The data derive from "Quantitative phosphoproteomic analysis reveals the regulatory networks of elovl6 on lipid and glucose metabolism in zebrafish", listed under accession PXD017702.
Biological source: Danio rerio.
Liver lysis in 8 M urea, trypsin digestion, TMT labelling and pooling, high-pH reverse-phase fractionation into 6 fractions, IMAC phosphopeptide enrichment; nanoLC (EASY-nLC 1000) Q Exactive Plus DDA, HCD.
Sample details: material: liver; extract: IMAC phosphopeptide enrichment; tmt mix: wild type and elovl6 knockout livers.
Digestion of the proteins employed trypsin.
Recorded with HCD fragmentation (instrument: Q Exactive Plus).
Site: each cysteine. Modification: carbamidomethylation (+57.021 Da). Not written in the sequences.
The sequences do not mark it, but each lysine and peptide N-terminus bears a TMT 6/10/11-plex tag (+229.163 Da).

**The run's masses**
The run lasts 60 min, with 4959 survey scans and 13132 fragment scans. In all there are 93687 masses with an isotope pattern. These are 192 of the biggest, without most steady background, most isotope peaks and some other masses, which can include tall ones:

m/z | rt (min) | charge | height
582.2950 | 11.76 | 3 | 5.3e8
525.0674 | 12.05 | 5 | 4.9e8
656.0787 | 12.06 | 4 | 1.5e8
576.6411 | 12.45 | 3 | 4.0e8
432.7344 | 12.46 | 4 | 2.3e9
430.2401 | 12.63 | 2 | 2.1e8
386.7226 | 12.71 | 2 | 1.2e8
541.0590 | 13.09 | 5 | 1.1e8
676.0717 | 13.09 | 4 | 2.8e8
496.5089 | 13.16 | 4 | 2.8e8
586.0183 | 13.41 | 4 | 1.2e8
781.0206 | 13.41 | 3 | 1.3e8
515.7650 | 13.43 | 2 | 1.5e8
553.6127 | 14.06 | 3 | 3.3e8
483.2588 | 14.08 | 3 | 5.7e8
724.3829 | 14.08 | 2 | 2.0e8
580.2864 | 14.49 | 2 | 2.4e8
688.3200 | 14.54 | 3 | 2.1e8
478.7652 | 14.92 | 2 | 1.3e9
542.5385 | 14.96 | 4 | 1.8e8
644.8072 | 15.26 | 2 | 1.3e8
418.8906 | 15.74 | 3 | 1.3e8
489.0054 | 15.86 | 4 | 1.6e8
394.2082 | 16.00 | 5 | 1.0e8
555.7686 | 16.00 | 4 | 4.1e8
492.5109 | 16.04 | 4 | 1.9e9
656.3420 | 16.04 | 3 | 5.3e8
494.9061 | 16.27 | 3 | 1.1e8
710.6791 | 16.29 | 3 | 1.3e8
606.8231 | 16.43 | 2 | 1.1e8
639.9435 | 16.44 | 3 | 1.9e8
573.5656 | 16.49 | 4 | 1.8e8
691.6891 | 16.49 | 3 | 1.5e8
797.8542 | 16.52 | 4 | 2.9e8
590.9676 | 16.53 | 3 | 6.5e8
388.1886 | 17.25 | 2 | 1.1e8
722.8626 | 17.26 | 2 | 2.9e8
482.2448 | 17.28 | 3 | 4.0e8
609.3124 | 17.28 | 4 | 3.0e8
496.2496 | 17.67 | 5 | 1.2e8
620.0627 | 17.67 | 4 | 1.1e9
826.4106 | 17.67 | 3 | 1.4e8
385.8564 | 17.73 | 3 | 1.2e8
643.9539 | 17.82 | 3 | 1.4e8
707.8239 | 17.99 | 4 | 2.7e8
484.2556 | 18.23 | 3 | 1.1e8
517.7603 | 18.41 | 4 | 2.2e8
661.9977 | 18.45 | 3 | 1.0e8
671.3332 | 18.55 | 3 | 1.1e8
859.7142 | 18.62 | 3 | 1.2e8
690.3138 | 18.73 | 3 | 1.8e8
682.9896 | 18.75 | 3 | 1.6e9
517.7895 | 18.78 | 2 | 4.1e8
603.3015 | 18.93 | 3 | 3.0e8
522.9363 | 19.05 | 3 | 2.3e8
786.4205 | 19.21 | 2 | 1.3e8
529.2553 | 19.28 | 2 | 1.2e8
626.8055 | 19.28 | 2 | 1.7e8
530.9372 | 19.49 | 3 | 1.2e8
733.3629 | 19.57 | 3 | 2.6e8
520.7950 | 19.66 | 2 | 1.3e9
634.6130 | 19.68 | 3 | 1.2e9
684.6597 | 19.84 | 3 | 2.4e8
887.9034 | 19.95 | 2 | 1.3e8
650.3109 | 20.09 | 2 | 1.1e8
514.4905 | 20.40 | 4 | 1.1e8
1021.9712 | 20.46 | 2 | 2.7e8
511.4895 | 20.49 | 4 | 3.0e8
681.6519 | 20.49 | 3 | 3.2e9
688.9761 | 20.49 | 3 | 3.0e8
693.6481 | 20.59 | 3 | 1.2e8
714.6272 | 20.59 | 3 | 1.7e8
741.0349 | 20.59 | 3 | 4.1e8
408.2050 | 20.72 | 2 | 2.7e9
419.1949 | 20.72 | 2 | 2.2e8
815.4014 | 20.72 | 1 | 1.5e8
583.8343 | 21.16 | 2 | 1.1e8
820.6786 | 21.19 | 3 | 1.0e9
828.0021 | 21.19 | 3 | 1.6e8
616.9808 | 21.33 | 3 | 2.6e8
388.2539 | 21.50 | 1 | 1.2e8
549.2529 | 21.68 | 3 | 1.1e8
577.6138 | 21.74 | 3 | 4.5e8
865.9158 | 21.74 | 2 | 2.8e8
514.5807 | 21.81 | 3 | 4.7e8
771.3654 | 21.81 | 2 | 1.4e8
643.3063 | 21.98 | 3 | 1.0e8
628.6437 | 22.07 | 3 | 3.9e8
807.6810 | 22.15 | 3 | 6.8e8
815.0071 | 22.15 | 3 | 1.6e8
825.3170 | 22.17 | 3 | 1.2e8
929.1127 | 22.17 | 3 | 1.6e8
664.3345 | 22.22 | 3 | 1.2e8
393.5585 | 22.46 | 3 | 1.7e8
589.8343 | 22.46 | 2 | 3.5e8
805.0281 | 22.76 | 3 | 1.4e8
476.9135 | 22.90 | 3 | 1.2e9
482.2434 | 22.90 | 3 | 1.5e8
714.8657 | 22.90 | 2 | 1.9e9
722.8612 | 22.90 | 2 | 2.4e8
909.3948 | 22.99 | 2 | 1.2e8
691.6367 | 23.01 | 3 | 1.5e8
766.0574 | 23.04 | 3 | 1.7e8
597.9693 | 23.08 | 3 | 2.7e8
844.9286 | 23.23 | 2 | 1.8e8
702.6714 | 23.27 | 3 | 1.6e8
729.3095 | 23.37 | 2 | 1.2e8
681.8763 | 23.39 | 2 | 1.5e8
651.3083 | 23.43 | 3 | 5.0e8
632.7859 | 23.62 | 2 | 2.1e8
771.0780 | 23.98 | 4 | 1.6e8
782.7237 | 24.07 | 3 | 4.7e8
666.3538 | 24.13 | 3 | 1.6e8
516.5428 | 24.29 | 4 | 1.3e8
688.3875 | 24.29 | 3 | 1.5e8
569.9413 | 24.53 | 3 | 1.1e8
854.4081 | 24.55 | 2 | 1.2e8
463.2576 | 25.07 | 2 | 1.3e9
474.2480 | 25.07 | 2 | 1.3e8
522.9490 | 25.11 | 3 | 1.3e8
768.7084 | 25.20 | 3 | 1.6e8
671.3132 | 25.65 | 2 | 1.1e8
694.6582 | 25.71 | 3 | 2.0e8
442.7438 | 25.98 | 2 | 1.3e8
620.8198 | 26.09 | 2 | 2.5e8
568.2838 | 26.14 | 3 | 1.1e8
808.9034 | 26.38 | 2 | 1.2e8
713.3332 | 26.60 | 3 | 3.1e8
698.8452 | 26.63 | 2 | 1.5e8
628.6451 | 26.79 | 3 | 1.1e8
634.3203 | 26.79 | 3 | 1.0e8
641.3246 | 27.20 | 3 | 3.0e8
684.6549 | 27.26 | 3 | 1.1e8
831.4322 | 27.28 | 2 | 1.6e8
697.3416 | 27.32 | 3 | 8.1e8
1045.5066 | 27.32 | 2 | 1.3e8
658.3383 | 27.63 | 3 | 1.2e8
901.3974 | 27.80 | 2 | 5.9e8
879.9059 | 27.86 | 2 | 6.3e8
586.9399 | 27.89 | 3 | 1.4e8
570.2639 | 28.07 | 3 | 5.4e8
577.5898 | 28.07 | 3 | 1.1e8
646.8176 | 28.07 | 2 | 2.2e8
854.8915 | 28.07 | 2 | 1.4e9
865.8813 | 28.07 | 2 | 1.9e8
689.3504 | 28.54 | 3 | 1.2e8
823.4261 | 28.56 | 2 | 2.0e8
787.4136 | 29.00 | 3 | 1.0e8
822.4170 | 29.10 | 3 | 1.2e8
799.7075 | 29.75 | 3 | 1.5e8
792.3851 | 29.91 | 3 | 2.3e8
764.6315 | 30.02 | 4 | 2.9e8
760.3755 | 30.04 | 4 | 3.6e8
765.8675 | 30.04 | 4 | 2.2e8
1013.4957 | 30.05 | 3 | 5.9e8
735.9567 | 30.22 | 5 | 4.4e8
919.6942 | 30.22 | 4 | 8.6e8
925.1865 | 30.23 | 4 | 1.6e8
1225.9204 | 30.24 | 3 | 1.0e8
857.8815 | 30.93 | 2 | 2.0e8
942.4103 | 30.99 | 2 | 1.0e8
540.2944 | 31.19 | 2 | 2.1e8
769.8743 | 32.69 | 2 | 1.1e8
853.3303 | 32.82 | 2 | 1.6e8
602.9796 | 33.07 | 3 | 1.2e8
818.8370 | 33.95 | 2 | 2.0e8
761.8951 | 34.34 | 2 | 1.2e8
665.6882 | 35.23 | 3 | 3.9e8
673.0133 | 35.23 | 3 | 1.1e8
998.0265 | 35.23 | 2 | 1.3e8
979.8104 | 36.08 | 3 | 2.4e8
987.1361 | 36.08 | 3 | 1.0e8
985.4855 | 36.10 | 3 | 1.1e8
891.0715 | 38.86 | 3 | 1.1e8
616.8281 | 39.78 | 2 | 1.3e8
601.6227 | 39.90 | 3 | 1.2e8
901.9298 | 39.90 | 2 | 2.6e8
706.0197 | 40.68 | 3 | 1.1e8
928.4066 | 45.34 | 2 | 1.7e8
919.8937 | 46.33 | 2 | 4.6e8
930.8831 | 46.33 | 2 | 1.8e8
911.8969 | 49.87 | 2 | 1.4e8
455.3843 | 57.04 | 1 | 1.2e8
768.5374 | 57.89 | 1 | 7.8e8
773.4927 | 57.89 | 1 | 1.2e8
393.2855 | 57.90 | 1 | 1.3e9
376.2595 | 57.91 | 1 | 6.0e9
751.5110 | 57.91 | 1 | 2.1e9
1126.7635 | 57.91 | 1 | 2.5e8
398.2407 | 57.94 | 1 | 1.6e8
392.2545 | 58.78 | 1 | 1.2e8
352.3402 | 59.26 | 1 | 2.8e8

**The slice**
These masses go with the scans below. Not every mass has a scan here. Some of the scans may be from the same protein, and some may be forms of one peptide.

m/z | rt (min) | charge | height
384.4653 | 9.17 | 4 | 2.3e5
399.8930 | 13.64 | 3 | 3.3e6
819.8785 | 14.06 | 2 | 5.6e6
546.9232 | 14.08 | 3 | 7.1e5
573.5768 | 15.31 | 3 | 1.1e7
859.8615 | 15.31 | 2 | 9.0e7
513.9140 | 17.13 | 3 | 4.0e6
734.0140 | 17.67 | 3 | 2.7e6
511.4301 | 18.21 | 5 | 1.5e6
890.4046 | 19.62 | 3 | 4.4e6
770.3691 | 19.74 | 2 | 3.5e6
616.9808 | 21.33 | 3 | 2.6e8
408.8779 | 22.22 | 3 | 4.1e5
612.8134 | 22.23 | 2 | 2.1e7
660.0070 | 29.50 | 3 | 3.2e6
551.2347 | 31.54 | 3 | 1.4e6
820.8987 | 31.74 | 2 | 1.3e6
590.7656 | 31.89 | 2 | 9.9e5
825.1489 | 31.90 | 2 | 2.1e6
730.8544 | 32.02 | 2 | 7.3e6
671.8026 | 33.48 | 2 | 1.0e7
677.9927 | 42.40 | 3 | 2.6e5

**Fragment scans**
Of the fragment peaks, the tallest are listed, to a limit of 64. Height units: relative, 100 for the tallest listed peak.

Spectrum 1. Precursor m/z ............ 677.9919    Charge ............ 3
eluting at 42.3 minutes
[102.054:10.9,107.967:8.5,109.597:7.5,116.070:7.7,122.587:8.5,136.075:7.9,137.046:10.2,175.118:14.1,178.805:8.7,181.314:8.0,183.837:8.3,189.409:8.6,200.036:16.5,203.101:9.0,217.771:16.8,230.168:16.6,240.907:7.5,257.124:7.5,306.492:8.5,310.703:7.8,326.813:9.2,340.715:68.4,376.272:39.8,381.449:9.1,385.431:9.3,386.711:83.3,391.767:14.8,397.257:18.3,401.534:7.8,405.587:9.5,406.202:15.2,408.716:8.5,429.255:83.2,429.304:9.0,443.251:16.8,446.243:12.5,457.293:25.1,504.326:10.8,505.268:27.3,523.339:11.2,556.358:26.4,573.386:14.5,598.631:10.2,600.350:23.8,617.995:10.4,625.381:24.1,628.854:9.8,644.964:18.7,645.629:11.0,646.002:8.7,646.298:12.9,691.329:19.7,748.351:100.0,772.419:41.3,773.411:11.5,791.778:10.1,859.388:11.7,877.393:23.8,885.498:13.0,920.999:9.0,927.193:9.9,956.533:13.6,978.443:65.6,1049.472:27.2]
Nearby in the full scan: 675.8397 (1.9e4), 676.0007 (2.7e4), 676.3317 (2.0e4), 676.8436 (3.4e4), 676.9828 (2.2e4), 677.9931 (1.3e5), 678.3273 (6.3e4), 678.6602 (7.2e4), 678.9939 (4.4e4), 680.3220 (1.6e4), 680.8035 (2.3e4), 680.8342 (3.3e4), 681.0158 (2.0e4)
Interpreted peaks: 175.118 y1+ | 406.202 y4+ | 505.268 y5+ | 691.329 y7+ | 748.351 y8+ | 877.393 y9+ | 978.443 y10+ | 1049.472 y11+ | 457.293 b2+ | 556.358 b3+ | 859.388 y9-H2O+ | 646.298 y13-H2O++ | 625.381 b4-H3PO4+ | 772.419 b5-H3PO4+ | 885.498 b6-H3PO4+ | 956.533 b7-H3PO4+ | 102.054 imm(E) | 230.168 cleaved tag
Top hit: NIVS[Phospho]M[Oxidation]IATEGGEVSGSR (99%)
Source protein: Ras-interacting protein 1 isoform X1 (rasip1, A0AC58HF53)

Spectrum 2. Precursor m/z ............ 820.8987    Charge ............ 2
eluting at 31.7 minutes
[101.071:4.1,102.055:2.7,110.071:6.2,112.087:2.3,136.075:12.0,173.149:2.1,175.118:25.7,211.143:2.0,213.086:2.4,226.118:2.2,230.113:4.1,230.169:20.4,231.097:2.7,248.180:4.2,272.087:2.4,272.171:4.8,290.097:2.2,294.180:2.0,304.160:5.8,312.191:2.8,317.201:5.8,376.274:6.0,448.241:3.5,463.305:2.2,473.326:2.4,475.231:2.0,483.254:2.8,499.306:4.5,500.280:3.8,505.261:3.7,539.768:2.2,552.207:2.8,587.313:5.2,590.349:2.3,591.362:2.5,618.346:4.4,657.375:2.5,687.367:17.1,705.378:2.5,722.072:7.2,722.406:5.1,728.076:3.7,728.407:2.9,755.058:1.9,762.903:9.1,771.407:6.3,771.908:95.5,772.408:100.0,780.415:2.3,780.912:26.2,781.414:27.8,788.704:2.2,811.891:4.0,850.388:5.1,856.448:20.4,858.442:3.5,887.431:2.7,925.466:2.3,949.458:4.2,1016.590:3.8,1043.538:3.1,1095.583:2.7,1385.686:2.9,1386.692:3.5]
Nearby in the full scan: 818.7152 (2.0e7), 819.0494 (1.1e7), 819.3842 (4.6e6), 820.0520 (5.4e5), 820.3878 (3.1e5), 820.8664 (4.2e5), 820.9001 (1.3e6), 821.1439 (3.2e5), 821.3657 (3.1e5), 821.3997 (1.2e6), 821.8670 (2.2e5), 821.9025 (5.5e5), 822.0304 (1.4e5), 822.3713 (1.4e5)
Interpreted peaks: 175.118 y1+ | 304.160 y2+ | 500.280 y4+ | 587.313 y5+ | 856.448 y8+ | 317.201 b1+ | 448.241 b2+ | 505.261 b3+ | 618.346 b4+ | 483.254 y4-NH3+ | 925.466 y9-H3PO4+ | 1095.583 y11-H3PO4+ | 687.367 b5-H3PO4+ | 1043.538 b9-H3PO4+ | 590.349 a4+ | 771.908 precursor-H3PO4++ | 811.891 precursor-H2O++ | 102.055 imm(E) | 112.087 imm(R-NH3) | 230.169 cleaved tag | 772.408 precursor-H3PO4++ M+1
Top hit: SMGIS[Phospho]PTASPVER (98%)
Source protein: Transcription cofactor vestigial-like protein 4b isoform X1 (vgll4b, A0AC58GQ04)

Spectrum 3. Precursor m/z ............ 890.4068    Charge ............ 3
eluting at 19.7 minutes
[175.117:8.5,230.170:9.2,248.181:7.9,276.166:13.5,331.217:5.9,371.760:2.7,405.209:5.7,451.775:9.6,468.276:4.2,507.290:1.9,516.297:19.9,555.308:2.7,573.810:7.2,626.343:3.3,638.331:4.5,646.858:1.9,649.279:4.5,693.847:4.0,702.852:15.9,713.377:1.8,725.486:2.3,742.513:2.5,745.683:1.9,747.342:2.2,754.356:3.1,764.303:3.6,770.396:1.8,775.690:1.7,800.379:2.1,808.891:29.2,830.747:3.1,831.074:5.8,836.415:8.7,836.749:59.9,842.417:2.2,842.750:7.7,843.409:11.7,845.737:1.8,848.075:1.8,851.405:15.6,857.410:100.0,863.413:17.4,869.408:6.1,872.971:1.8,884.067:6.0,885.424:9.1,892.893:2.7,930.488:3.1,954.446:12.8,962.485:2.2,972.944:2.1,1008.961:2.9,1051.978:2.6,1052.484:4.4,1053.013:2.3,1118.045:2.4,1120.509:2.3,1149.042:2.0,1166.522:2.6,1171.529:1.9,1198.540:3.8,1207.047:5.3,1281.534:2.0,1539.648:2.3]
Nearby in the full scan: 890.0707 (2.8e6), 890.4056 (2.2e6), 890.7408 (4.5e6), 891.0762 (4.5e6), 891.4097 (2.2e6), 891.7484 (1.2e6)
Interpreted peaks: 175.117 y1+ | 742.513 y4+ | 371.760 y4++ | 451.775 y5++ | 516.297 y6++ | 573.810 y7++ | 638.331 y8++ | 702.852 y9++ | 808.891 y11++ | 331.217 b1+ | 468.276 b2+ | 555.308 b3+ | 626.343 b4+ | 713.377 b5+ | 770.396 b6+ | 885.424 b7+ | 725.486 y4-NH3+ | 507.290 y6-H2O++ | 693.847 y9-H2O++ | 800.379 y11-NH3++ | 843.409 y12-H3PO4++ | 972.944 y15-H3PO4++ | 1051.978 y17-H3PO4++ | 1120.509 y18-H3PO4++ | 954.446 b8-H3PO4+ | 1166.522 b10-H3PO4+ | 1539.648 b13-H3PO4+ | 857.410 precursor-H3PO4+++ | 884.067 precursor-H2O+++ | 230.170 cleaved tag | 1052.484 y17-H3PO4++ M+1
Top hit: THSASGDS[Phospho]PDEEDECPIKR as its M+1 isotope (99%)
Source protein: Bromodomain-containing protein 1b isoform X1 (brd1b, A0A8M2BA66)

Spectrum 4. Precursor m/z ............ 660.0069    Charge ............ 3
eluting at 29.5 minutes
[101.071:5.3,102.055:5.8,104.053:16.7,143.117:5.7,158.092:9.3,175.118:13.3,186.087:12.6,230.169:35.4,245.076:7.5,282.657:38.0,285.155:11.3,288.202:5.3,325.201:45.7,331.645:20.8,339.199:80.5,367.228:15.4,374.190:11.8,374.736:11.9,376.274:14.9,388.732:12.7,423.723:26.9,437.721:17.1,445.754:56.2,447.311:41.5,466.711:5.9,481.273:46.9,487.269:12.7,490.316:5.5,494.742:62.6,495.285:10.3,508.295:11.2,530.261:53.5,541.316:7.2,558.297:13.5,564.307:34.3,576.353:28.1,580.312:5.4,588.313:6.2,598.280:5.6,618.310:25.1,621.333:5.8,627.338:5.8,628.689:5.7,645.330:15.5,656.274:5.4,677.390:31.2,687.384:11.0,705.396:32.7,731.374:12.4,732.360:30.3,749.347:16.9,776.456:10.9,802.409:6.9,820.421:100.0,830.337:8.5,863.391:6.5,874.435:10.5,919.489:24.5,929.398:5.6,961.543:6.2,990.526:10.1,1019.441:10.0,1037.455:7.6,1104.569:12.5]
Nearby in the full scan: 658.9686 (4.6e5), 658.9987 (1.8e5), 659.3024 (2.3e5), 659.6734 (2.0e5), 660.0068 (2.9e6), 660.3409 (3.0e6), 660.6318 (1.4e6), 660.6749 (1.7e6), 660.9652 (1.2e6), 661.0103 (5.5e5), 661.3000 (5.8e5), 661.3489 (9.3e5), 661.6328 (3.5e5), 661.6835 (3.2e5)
Interpreted peaks: 447.311 y2+ | 576.353 y3+ | 705.396 y4+ | 820.421 y5+ | 919.489 y6+ | 990.526 y7+ | 1104.569 y8+ | 367.228 b1+ | 495.285 b2+ | 331.645 b3++ | 874.435 b5+ | 437.721 b5++ | 494.742 b6++ | 530.261 b7++ | 687.384 y4-H2O+ | 802.409 y5-H2O+ | 564.307 b3-H3PO4+ | 282.657 b3-H3PO4++ | 677.390 b4-H3PO4+ | 339.199 b4-H3PO4++ | 776.456 b5-H3PO4+ | 388.732 b5-H3PO4++ | 445.754 b6-H3PO4++ | 961.543 b7-H3PO4+ | 481.273 b7-H3PO4++ | 158.092 int NA-CO | 186.087 int NA | 245.076 int DE | 285.155 int VNA | 731.374 int DEEK | 101.071 imm(Q) | 102.055 imm(E) | 230.169 cleaved tag
Top hit: HQS[Phospho]IVNAVDEEKA (99%)
Source protein: Platelet-activating factor receptor (ptafr, E7EZR6)

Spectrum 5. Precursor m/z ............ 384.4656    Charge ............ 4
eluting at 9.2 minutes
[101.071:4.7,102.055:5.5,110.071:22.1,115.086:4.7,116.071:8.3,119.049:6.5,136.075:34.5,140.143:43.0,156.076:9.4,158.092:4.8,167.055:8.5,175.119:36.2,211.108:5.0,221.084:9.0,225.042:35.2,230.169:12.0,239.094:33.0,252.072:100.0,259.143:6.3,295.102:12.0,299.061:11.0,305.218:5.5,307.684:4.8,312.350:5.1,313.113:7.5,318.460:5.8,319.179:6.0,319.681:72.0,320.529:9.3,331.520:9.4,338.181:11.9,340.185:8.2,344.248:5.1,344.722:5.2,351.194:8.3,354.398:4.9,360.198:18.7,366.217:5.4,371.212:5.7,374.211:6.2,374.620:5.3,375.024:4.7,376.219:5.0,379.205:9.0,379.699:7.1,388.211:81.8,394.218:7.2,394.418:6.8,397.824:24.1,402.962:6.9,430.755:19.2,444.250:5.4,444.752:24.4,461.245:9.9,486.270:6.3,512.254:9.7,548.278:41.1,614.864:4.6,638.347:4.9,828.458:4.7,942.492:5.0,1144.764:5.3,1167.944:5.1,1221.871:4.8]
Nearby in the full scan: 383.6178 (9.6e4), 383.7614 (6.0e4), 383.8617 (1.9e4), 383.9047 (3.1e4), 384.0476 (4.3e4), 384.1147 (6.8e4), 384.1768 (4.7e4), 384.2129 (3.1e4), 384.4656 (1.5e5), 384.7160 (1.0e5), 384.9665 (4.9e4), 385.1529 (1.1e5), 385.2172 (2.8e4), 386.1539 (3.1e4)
Interpreted peaks: 175.119 y1+ | 360.198 y3+ | 461.245 y4+ | 548.278 y5+ | 319.681 b3++ | 388.211 b4++ | 259.143 b4+++ | 444.752 b5++ | 158.092 y1-NH3+ | 379.205 b4-H2O++ | 379.699 b4-NH3++ | 101.071 imm(Q) | 110.071 imm(H) | 230.169 cleaved tag
Top hit: RHDHLVSTGQR (99%)
Source protein: Tryptophan 2,3-dioxygenase A (tdo2a, A7MBU6)

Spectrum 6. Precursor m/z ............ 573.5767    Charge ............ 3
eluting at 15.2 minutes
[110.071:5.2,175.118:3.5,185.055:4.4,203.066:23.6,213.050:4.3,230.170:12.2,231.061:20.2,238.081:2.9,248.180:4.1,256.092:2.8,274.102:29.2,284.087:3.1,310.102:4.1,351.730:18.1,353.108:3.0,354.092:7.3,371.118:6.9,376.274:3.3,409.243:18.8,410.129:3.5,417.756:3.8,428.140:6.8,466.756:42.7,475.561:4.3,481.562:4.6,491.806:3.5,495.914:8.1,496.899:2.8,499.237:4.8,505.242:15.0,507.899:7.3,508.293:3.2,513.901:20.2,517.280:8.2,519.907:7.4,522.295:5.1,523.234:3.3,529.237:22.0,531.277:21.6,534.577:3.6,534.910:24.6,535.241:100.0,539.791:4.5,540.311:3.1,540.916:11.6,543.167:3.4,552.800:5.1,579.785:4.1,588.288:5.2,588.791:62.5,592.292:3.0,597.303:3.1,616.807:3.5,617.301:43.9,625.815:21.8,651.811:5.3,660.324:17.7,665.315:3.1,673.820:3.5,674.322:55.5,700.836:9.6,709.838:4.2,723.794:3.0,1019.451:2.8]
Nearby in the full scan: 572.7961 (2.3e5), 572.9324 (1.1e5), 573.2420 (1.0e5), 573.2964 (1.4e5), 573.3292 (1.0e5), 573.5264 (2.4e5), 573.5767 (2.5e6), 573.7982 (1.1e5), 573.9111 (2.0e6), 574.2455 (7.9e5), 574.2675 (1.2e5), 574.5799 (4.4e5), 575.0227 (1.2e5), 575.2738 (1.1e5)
Interpreted peaks: 351.730 b2++ | 409.243 b3++ | 466.756 b4++ | 531.277 b5++ | 588.791 b6++ | 617.301 b7++ | 674.322 b8++ | 709.838 b9++ | 203.066 y2-H3PO4+ | 274.102 y3-H3PO4+ | 579.785 b6-H2O++ | 665.315 b8-H2O++ | 700.836 b9-H2O++ | 540.916 precursor-H3PO4+++ | 231.061 int DD | 230.170 cleaved tag
Top hit: KDDDEDGNAS[Phospho]D (99%)
Source protein: Pseudouridylate synthase 1 homolog (pus1, F1QWW1)

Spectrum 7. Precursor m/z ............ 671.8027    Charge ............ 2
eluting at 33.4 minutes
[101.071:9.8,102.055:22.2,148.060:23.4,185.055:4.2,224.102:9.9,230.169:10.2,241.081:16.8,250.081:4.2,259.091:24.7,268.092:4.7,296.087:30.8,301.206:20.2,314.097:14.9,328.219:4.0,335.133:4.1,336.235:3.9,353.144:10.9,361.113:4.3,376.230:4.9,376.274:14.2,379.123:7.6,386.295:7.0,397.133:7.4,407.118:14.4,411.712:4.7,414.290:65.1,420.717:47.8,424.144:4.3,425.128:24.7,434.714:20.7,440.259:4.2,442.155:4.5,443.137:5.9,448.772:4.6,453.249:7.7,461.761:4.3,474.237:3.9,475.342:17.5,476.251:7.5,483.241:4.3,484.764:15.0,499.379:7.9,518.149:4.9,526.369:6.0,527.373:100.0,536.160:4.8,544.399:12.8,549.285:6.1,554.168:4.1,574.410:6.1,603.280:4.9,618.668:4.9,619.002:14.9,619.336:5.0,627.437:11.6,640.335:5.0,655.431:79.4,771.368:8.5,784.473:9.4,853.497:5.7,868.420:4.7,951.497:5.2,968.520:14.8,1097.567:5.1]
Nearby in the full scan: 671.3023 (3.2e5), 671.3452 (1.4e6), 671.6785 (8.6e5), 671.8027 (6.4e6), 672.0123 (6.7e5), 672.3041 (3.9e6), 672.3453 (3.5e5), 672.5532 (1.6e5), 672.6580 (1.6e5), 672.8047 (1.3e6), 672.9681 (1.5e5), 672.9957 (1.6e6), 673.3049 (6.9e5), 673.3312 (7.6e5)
Interpreted peaks: 148.060 y1+ | 301.206 b1+ | 414.290 b2+ | 527.373 b3+ | 655.431 b4+ | 784.473 b5+ | 259.091 y2-H2O+ | 853.497 b6-H3PO4+ | 968.520 b7-H3PO4+ | 1097.567 b8-H3PO4+ | 386.295 a2+ | 499.379 a3+ | 627.437 a4+ | 101.071 imm(Q) | 102.055 imm(E) | 230.169 cleaved tag
Top hit: ALLQES[Phospho]DEE (99%)
Source protein: Transmembrane protein 45B (tmem45b, Q6P0S3)

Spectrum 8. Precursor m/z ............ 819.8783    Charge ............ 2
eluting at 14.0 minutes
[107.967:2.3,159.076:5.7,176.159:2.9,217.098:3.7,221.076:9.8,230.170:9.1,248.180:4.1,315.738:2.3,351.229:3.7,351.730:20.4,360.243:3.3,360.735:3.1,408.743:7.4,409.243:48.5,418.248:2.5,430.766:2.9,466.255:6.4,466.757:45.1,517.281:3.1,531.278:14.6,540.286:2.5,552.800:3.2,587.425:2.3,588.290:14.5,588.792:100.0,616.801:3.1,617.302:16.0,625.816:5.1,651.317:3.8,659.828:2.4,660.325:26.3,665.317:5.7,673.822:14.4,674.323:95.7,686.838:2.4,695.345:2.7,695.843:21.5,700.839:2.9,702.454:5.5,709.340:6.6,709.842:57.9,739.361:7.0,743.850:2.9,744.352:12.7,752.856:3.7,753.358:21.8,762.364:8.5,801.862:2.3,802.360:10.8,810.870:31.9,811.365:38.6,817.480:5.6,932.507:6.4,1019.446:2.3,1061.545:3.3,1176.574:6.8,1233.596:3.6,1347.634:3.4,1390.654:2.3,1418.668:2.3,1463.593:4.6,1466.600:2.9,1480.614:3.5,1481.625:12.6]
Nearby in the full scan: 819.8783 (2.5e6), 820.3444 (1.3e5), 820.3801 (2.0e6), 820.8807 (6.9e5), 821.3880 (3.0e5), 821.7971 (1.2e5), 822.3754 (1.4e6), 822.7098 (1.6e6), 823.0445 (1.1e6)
Compared with scan 6, the neutral mass is about 79.97 Da lighter. The peaks in common include scan 6's b5++, b6++, b7++, b8++ and b9++.
Interpreted peaks: 221.076 y2+ | 587.425 b1+ | 702.454 b2+ | 817.480 b3+ | 932.507 b4+ | 1061.545 b5+ | 531.278 b5++ | 1176.574 b6+ | 588.792 b6++ | 1233.596 b7+ | 617.302 b7++ | 1347.634 b8+ | 674.323 b8++ | 1418.668 b9+ | 709.842 b9++ | 753.358 b10++ | 665.317 b8-H2O++ | 700.839 b9-H2O++ | 744.352 b10-H2O++ | 810.870 precursor-H2O++ | 811.365 precursor-NH3++ | 159.076 int AS | 230.170 cleaved tag
Top hit: KDDDEDGNASD (99%)
Source protein: Pseudouridylate synthase 1 homolog (pus1, F1QWW1)

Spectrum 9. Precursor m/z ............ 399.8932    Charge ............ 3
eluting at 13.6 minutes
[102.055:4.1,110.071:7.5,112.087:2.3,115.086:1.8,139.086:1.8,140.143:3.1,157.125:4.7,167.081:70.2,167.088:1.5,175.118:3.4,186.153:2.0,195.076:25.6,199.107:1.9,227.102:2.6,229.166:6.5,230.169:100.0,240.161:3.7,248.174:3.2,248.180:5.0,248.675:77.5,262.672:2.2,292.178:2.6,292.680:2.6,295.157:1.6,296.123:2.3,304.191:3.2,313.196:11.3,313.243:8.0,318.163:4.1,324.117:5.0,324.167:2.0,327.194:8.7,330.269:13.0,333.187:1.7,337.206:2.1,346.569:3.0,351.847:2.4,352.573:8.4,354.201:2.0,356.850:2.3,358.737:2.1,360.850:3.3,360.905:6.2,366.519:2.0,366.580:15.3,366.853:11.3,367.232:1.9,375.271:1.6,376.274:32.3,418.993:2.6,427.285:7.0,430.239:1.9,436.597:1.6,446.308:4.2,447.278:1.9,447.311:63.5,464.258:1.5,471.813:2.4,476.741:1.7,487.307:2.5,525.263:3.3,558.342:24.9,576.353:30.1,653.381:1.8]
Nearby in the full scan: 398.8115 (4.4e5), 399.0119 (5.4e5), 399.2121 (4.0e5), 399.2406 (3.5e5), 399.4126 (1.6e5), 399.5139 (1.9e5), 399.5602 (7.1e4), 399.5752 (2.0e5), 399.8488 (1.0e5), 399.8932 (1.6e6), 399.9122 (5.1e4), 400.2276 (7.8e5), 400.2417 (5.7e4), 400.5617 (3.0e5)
Interpreted peaks: -
Top hit: no reliable match

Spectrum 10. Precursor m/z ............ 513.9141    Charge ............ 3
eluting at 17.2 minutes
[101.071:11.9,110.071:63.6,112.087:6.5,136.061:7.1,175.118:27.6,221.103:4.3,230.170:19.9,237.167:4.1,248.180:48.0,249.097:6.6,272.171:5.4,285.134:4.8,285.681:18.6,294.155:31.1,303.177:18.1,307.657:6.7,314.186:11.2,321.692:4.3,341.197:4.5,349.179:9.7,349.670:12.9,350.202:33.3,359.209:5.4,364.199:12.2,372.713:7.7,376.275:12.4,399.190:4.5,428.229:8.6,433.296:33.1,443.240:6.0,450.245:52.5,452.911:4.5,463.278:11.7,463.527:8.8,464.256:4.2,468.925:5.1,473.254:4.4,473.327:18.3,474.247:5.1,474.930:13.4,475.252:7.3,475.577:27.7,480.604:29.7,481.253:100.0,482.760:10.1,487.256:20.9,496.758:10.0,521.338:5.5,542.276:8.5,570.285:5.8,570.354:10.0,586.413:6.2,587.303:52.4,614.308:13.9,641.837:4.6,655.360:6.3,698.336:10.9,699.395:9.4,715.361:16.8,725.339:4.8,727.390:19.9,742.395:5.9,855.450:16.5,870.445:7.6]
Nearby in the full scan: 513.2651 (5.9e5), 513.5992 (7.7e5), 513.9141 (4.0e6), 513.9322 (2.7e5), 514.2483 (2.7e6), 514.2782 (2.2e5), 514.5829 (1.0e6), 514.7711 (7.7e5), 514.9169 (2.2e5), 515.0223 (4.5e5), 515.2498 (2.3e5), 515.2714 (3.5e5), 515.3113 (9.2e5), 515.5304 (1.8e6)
Interpreted peaks: 175.118 y1+ | 303.177 y2+ | 450.245 y3+ | 587.303 y4+ | 294.155 y4++ | 715.361 y5+ | 443.240 y7++ | 698.336 y5-NH3+ | 349.670 y5-NH3++ | 614.308 b6-H3PO4+ | 727.390 b7-H3PO4+ | 855.450 b8-H3PO4+ | 496.758 b9-H3PO4++ | 481.253 precursor-H3PO4+++ | 285.134 int HF | 101.071 imm(Q) | 110.071 imm(H) | 112.087 imm(R-NH3) | 230.170 cleaved tag
Top hit: GGSS[Phospho]GGLQHFQR (55%); GGS[Phospho]SGGLQHFQR (45%)
The fragments leave the site open.
Source protein: Transcriptional regulator protein Pur-beta (purb, Q6PHK6)

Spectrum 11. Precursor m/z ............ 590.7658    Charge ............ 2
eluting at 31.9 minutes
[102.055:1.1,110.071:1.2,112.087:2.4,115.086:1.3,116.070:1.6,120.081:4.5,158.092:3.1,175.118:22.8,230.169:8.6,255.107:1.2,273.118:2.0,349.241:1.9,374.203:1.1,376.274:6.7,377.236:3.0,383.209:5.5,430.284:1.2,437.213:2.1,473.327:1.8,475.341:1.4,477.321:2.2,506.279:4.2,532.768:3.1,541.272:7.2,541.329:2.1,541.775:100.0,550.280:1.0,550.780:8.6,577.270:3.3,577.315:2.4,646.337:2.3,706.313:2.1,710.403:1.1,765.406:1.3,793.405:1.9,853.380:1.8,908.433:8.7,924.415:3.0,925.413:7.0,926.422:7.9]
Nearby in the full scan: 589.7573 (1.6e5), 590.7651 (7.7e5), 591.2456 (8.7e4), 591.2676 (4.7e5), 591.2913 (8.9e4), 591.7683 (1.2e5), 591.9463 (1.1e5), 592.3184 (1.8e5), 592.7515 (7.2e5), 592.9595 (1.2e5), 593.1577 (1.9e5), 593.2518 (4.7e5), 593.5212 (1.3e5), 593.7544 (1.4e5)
Interpreted peaks: 175.118 y1+ | 437.213 y3+ | 377.236 b1+ | 506.279 b2+ | 577.315 b3+ | 158.092 y1-NH3+ | 273.118 y2-NH3+ | 577.270 y5-H3PO4+ | 706.313 y6-H3PO4+ | 646.337 b4-H3PO4+ | 793.405 b5-H3PO4+ | 908.433 b6-H3PO4+ | 349.241 a1+ | 541.775 precursor-H3PO4++ | 102.055 imm(E) | 112.087 imm(R-NH3) | 120.081 imm(F) | 230.169 cleaved tag
Top hit: FEAS[Phospho]FDR (99%)
Source protein: Guanine nucleotide-binding protein subunit gamma (si:dkey-204f11.64, X1WBG0)

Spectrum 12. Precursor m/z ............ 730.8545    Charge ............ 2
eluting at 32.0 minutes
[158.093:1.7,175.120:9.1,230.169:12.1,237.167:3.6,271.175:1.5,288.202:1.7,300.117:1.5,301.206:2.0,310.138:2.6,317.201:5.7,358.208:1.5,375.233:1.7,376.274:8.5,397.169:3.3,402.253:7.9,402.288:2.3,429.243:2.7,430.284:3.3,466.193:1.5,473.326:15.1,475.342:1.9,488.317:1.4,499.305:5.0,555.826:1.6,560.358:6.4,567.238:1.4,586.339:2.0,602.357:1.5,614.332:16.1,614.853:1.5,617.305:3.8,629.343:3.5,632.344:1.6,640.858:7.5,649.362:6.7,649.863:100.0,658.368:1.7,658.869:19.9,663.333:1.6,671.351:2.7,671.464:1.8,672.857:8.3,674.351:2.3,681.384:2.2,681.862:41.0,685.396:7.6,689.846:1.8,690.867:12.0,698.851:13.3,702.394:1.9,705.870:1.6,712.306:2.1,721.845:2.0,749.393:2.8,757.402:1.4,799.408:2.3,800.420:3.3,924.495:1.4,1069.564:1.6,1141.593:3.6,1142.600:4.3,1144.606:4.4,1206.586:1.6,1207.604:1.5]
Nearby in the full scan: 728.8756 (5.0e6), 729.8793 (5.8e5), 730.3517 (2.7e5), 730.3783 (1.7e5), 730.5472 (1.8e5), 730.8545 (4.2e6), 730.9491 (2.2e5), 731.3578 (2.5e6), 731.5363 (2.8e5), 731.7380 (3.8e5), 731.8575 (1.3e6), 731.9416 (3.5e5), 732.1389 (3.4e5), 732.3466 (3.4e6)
Interpreted peaks: 175.120 y1+ | 288.202 y2+ | 375.233 y3+ | 488.317 y4+ | 602.357 y5+ | 749.393 y6+ | 317.201 b1+ | 430.284 b2+ | 712.306 b4+ | 158.093 y1-NH3+ | 271.175 y2-NH3+ | 358.208 y3-NH3+ | 685.396 y6-CH4SO+ | 800.420 y7-CH4SO+ | 499.305 b3-H3PO4+ | 614.332 b4-H3PO4+ | 402.288 a2+ | 681.862 precursor-H3PO4++ | 698.851 precursor-CH4SO++ | 721.845 precursor-H2O++ | 230.169 cleaved tag
Top hit: SIS[Phospho]DM[Oxidation]NLSLR (99%)
Source protein: Ras-interacting protein 1 isoform X1 (rasip1, A0AC58HF53)

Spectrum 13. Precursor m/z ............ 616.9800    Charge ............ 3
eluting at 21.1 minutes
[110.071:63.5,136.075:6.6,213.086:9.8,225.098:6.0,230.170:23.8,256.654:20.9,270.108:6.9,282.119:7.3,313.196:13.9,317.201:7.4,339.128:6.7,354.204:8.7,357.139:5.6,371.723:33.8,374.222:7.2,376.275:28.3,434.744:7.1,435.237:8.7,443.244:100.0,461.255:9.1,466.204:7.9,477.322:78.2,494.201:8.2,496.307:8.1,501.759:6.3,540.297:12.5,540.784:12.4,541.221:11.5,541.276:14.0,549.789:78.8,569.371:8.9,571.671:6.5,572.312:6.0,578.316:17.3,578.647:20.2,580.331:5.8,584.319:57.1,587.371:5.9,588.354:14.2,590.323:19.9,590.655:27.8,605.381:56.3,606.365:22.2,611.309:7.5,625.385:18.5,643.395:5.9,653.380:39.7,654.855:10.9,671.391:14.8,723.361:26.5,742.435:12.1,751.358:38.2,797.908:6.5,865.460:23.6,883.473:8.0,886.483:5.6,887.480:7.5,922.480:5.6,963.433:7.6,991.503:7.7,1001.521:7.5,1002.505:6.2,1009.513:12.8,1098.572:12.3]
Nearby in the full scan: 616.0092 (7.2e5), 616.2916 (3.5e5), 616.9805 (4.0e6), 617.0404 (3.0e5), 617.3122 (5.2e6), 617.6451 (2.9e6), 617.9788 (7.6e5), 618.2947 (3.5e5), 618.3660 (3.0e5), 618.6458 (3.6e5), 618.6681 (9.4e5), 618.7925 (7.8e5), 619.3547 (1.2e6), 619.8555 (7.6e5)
Interpreted peaks: -
Top hit: unidentified

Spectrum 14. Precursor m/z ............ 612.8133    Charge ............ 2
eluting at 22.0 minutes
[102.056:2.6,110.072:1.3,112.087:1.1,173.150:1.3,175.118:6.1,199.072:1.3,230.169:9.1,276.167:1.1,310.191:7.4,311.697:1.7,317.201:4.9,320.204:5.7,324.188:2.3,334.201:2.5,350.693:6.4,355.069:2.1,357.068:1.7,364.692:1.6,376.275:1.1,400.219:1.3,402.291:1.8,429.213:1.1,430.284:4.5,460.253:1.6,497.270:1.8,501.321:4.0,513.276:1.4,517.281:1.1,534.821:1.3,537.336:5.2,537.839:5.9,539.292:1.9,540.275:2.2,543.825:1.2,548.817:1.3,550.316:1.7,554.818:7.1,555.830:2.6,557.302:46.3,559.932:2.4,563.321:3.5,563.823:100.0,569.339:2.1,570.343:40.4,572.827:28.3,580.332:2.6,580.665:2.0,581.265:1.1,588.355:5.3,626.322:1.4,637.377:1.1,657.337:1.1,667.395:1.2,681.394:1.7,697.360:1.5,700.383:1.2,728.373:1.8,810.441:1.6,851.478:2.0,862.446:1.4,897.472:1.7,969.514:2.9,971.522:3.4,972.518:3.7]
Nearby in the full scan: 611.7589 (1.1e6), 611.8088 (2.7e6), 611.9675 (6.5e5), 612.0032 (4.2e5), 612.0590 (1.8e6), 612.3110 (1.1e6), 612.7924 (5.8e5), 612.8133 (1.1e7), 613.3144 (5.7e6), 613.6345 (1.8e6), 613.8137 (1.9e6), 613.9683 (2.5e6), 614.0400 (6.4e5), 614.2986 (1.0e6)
Interpreted peaks: 175.118 y1+ | 276.167 y2+ | 460.253 y4+ | 557.302 y5+ | 317.201 b1+ | 430.284 b2+ | 501.321 b3+ | 539.292 y5-H2O+ | 540.275 y5-NH3+ | 626.322 y6-H3PO4+ | 697.360 y7-H3PO4+ | 810.441 y8-H3PO4+ | 570.343 b4-H3PO4+ | 667.395 b5-H3PO4+ | 851.478 b7-H3PO4+ | 402.291 a2+ | 563.823 precursor-H3PO4++ | 112.087 imm(R-NH3) | 230.169 cleaved tag
Top hit: SLAS[Phospho]PPSTR (99%)
Source protein: Nuclear factor 1 (nfixa, A0A8M9PNC9)

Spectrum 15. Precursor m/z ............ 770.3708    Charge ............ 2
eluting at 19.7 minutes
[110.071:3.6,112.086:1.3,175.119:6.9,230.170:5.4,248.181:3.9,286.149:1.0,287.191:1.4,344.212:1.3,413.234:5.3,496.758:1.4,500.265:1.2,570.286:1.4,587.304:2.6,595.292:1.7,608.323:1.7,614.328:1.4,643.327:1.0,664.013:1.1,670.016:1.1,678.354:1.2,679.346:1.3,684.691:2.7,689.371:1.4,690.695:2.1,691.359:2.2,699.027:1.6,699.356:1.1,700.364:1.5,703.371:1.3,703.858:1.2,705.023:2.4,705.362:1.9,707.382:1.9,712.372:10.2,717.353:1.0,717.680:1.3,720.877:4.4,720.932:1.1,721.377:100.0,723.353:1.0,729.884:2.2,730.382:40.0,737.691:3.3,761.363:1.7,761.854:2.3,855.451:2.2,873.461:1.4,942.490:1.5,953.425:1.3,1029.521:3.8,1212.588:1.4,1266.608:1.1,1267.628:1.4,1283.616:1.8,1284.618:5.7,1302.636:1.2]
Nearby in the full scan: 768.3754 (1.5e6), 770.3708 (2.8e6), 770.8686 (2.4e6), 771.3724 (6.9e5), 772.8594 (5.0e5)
Interpreted peaks: 175.119 y1+ | 587.304 y4+ | 942.490 y8+ | 1029.521 y9+ | 287.191 b1+ | 344.212 b2+ | 953.425 b8+ | 286.149 y2-NH3+ | 413.234 b3-H3PO4+ | 500.265 b4-H3PO4+ | 855.451 b8-H3PO4+ | 496.758 b9-H3PO4++ | 1267.628 b11-H3PO4+ | 721.377 precursor-H3PO4++ | 761.363 precursor-H2O++ | 761.854 precursor-NH3++ | 110.071 imm(H) | 112.086 imm(R-NH3) | 230.170 cleaved tag
Top hit: GGS[Phospho]SGGLQHFQR (98%)
Source protein: Transcriptional regulator protein Pur-beta (purb, Q6PHK6)

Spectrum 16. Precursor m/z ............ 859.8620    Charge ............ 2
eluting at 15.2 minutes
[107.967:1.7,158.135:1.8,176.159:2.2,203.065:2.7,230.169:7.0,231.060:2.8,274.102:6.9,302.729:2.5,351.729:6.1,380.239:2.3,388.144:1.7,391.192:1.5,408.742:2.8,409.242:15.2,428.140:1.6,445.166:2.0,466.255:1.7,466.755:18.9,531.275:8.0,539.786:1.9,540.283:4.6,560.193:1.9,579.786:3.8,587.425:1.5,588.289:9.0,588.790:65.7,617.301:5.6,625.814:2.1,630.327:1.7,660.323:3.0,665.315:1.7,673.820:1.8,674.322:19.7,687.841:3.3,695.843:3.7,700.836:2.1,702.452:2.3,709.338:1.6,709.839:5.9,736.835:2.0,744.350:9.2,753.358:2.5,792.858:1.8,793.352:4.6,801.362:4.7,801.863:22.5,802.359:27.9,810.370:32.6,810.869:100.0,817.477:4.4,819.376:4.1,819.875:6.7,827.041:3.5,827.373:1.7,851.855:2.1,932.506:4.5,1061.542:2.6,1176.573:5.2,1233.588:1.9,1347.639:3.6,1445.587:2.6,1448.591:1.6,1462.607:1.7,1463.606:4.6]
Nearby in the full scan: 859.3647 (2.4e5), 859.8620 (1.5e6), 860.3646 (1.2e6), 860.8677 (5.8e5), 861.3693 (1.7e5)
Same neutral mass as scan 6, in a different charge state and at about the same time. Shared peaks include scan 6's b5++, b6++, b7++, b8++ and b9++.
Interpreted peaks: 587.425 b1+ | 702.452 b2+ | 817.477 b3+ | 932.506 b4+ | 1061.542 b5+ | 531.275 b5++ | 1176.573 b6+ | 588.790 b6++ | 1233.588 b7+ | 617.301 b7++ | 1347.639 b8+ | 674.322 b8++ | 709.839 b9++ | 203.065 y2-H3PO4+ | 274.102 y3-H3PO4+ | 388.144 y4-H3PO4+ | 445.166 y5-H3PO4+ | 560.193 y6-H3PO4+ | 579.786 b6-H2O++ | 665.315 b8-H2O++ | 700.836 b9-H2O++ | 744.350 b10-H3PO4++ | 810.869 precursor-H3PO4++ | 231.060 int DD | 230.169 cleaved tag
Top hit: KDDDEDGNAS[Phospho]D (99%)
Source protein: Pseudouridylate synthase 1 homolog (pus1, F1QWW1)

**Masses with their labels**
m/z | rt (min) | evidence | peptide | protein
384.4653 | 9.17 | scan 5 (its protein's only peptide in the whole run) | RHDHLVSTGQR | tdo2a (rests on one peptide)
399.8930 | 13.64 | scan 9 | unassigned | -
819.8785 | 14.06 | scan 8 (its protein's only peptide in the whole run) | KDDDEDGNASD | pus1 (rests on one peptide)
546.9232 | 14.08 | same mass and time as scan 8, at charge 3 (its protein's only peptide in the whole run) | KDDDEDGNASD | pus1 (rests on one peptide)
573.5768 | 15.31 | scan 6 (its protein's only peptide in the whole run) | KDDDEDGNAS[Phospho]D | pus1 (rests on one peptide)
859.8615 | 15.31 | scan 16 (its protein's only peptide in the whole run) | KDDDEDGNAS[Phospho]D | pus1 (rests on one peptide)
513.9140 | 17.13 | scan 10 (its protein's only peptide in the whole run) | GGSS[Phospho]GGLQHFQR (site uncertain) | purb (rests on one peptide)
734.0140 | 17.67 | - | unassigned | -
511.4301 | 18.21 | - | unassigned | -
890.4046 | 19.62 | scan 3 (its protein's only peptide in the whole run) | THSASGDS[Phospho]PDEEDECPIKR as its M+1 isotope | brd1b (rests on one peptide)
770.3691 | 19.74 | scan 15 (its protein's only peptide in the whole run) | GGS[Phospho]SGGLQHFQR | purb (rests on one peptide)
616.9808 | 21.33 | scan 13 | unassigned | -
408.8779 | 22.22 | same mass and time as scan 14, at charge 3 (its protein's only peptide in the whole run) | SLAS[Phospho]PPSTR | nfixa (rests on one peptide)
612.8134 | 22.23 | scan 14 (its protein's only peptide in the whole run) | SLAS[Phospho]PPSTR | nfixa (rests on one peptide)
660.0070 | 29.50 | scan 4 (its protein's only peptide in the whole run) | HQS[Phospho]IVNAVDEEKA | ptafr (rests on one peptide)
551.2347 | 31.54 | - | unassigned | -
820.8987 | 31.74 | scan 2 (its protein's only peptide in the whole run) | SMGIS[Phospho]PTASPVER | vgll4b (rests on one peptide)
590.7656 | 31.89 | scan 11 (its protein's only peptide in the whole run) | FEAS[Phospho]FDR | si:dkey-204f11.64 (rests on one peptide)
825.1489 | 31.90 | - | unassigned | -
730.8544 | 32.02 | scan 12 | SIS[Phospho]DM[Oxidation]NLSLR | rasip1
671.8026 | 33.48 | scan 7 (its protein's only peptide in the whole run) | ALLQES[Phospho]DEE | tmem45b (rests on one peptide)
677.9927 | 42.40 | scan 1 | NIVS[Phospho]M[Oxidation]IATEGGEVSGSR | rasip1

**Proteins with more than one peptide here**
- Scans 1 and 12: 2 peptides of Ras-interacting protein 1 isoform X1 (rasip1, A0AC58HF53). These scans cover residues 308-317 and 342-358 of its 989 residues.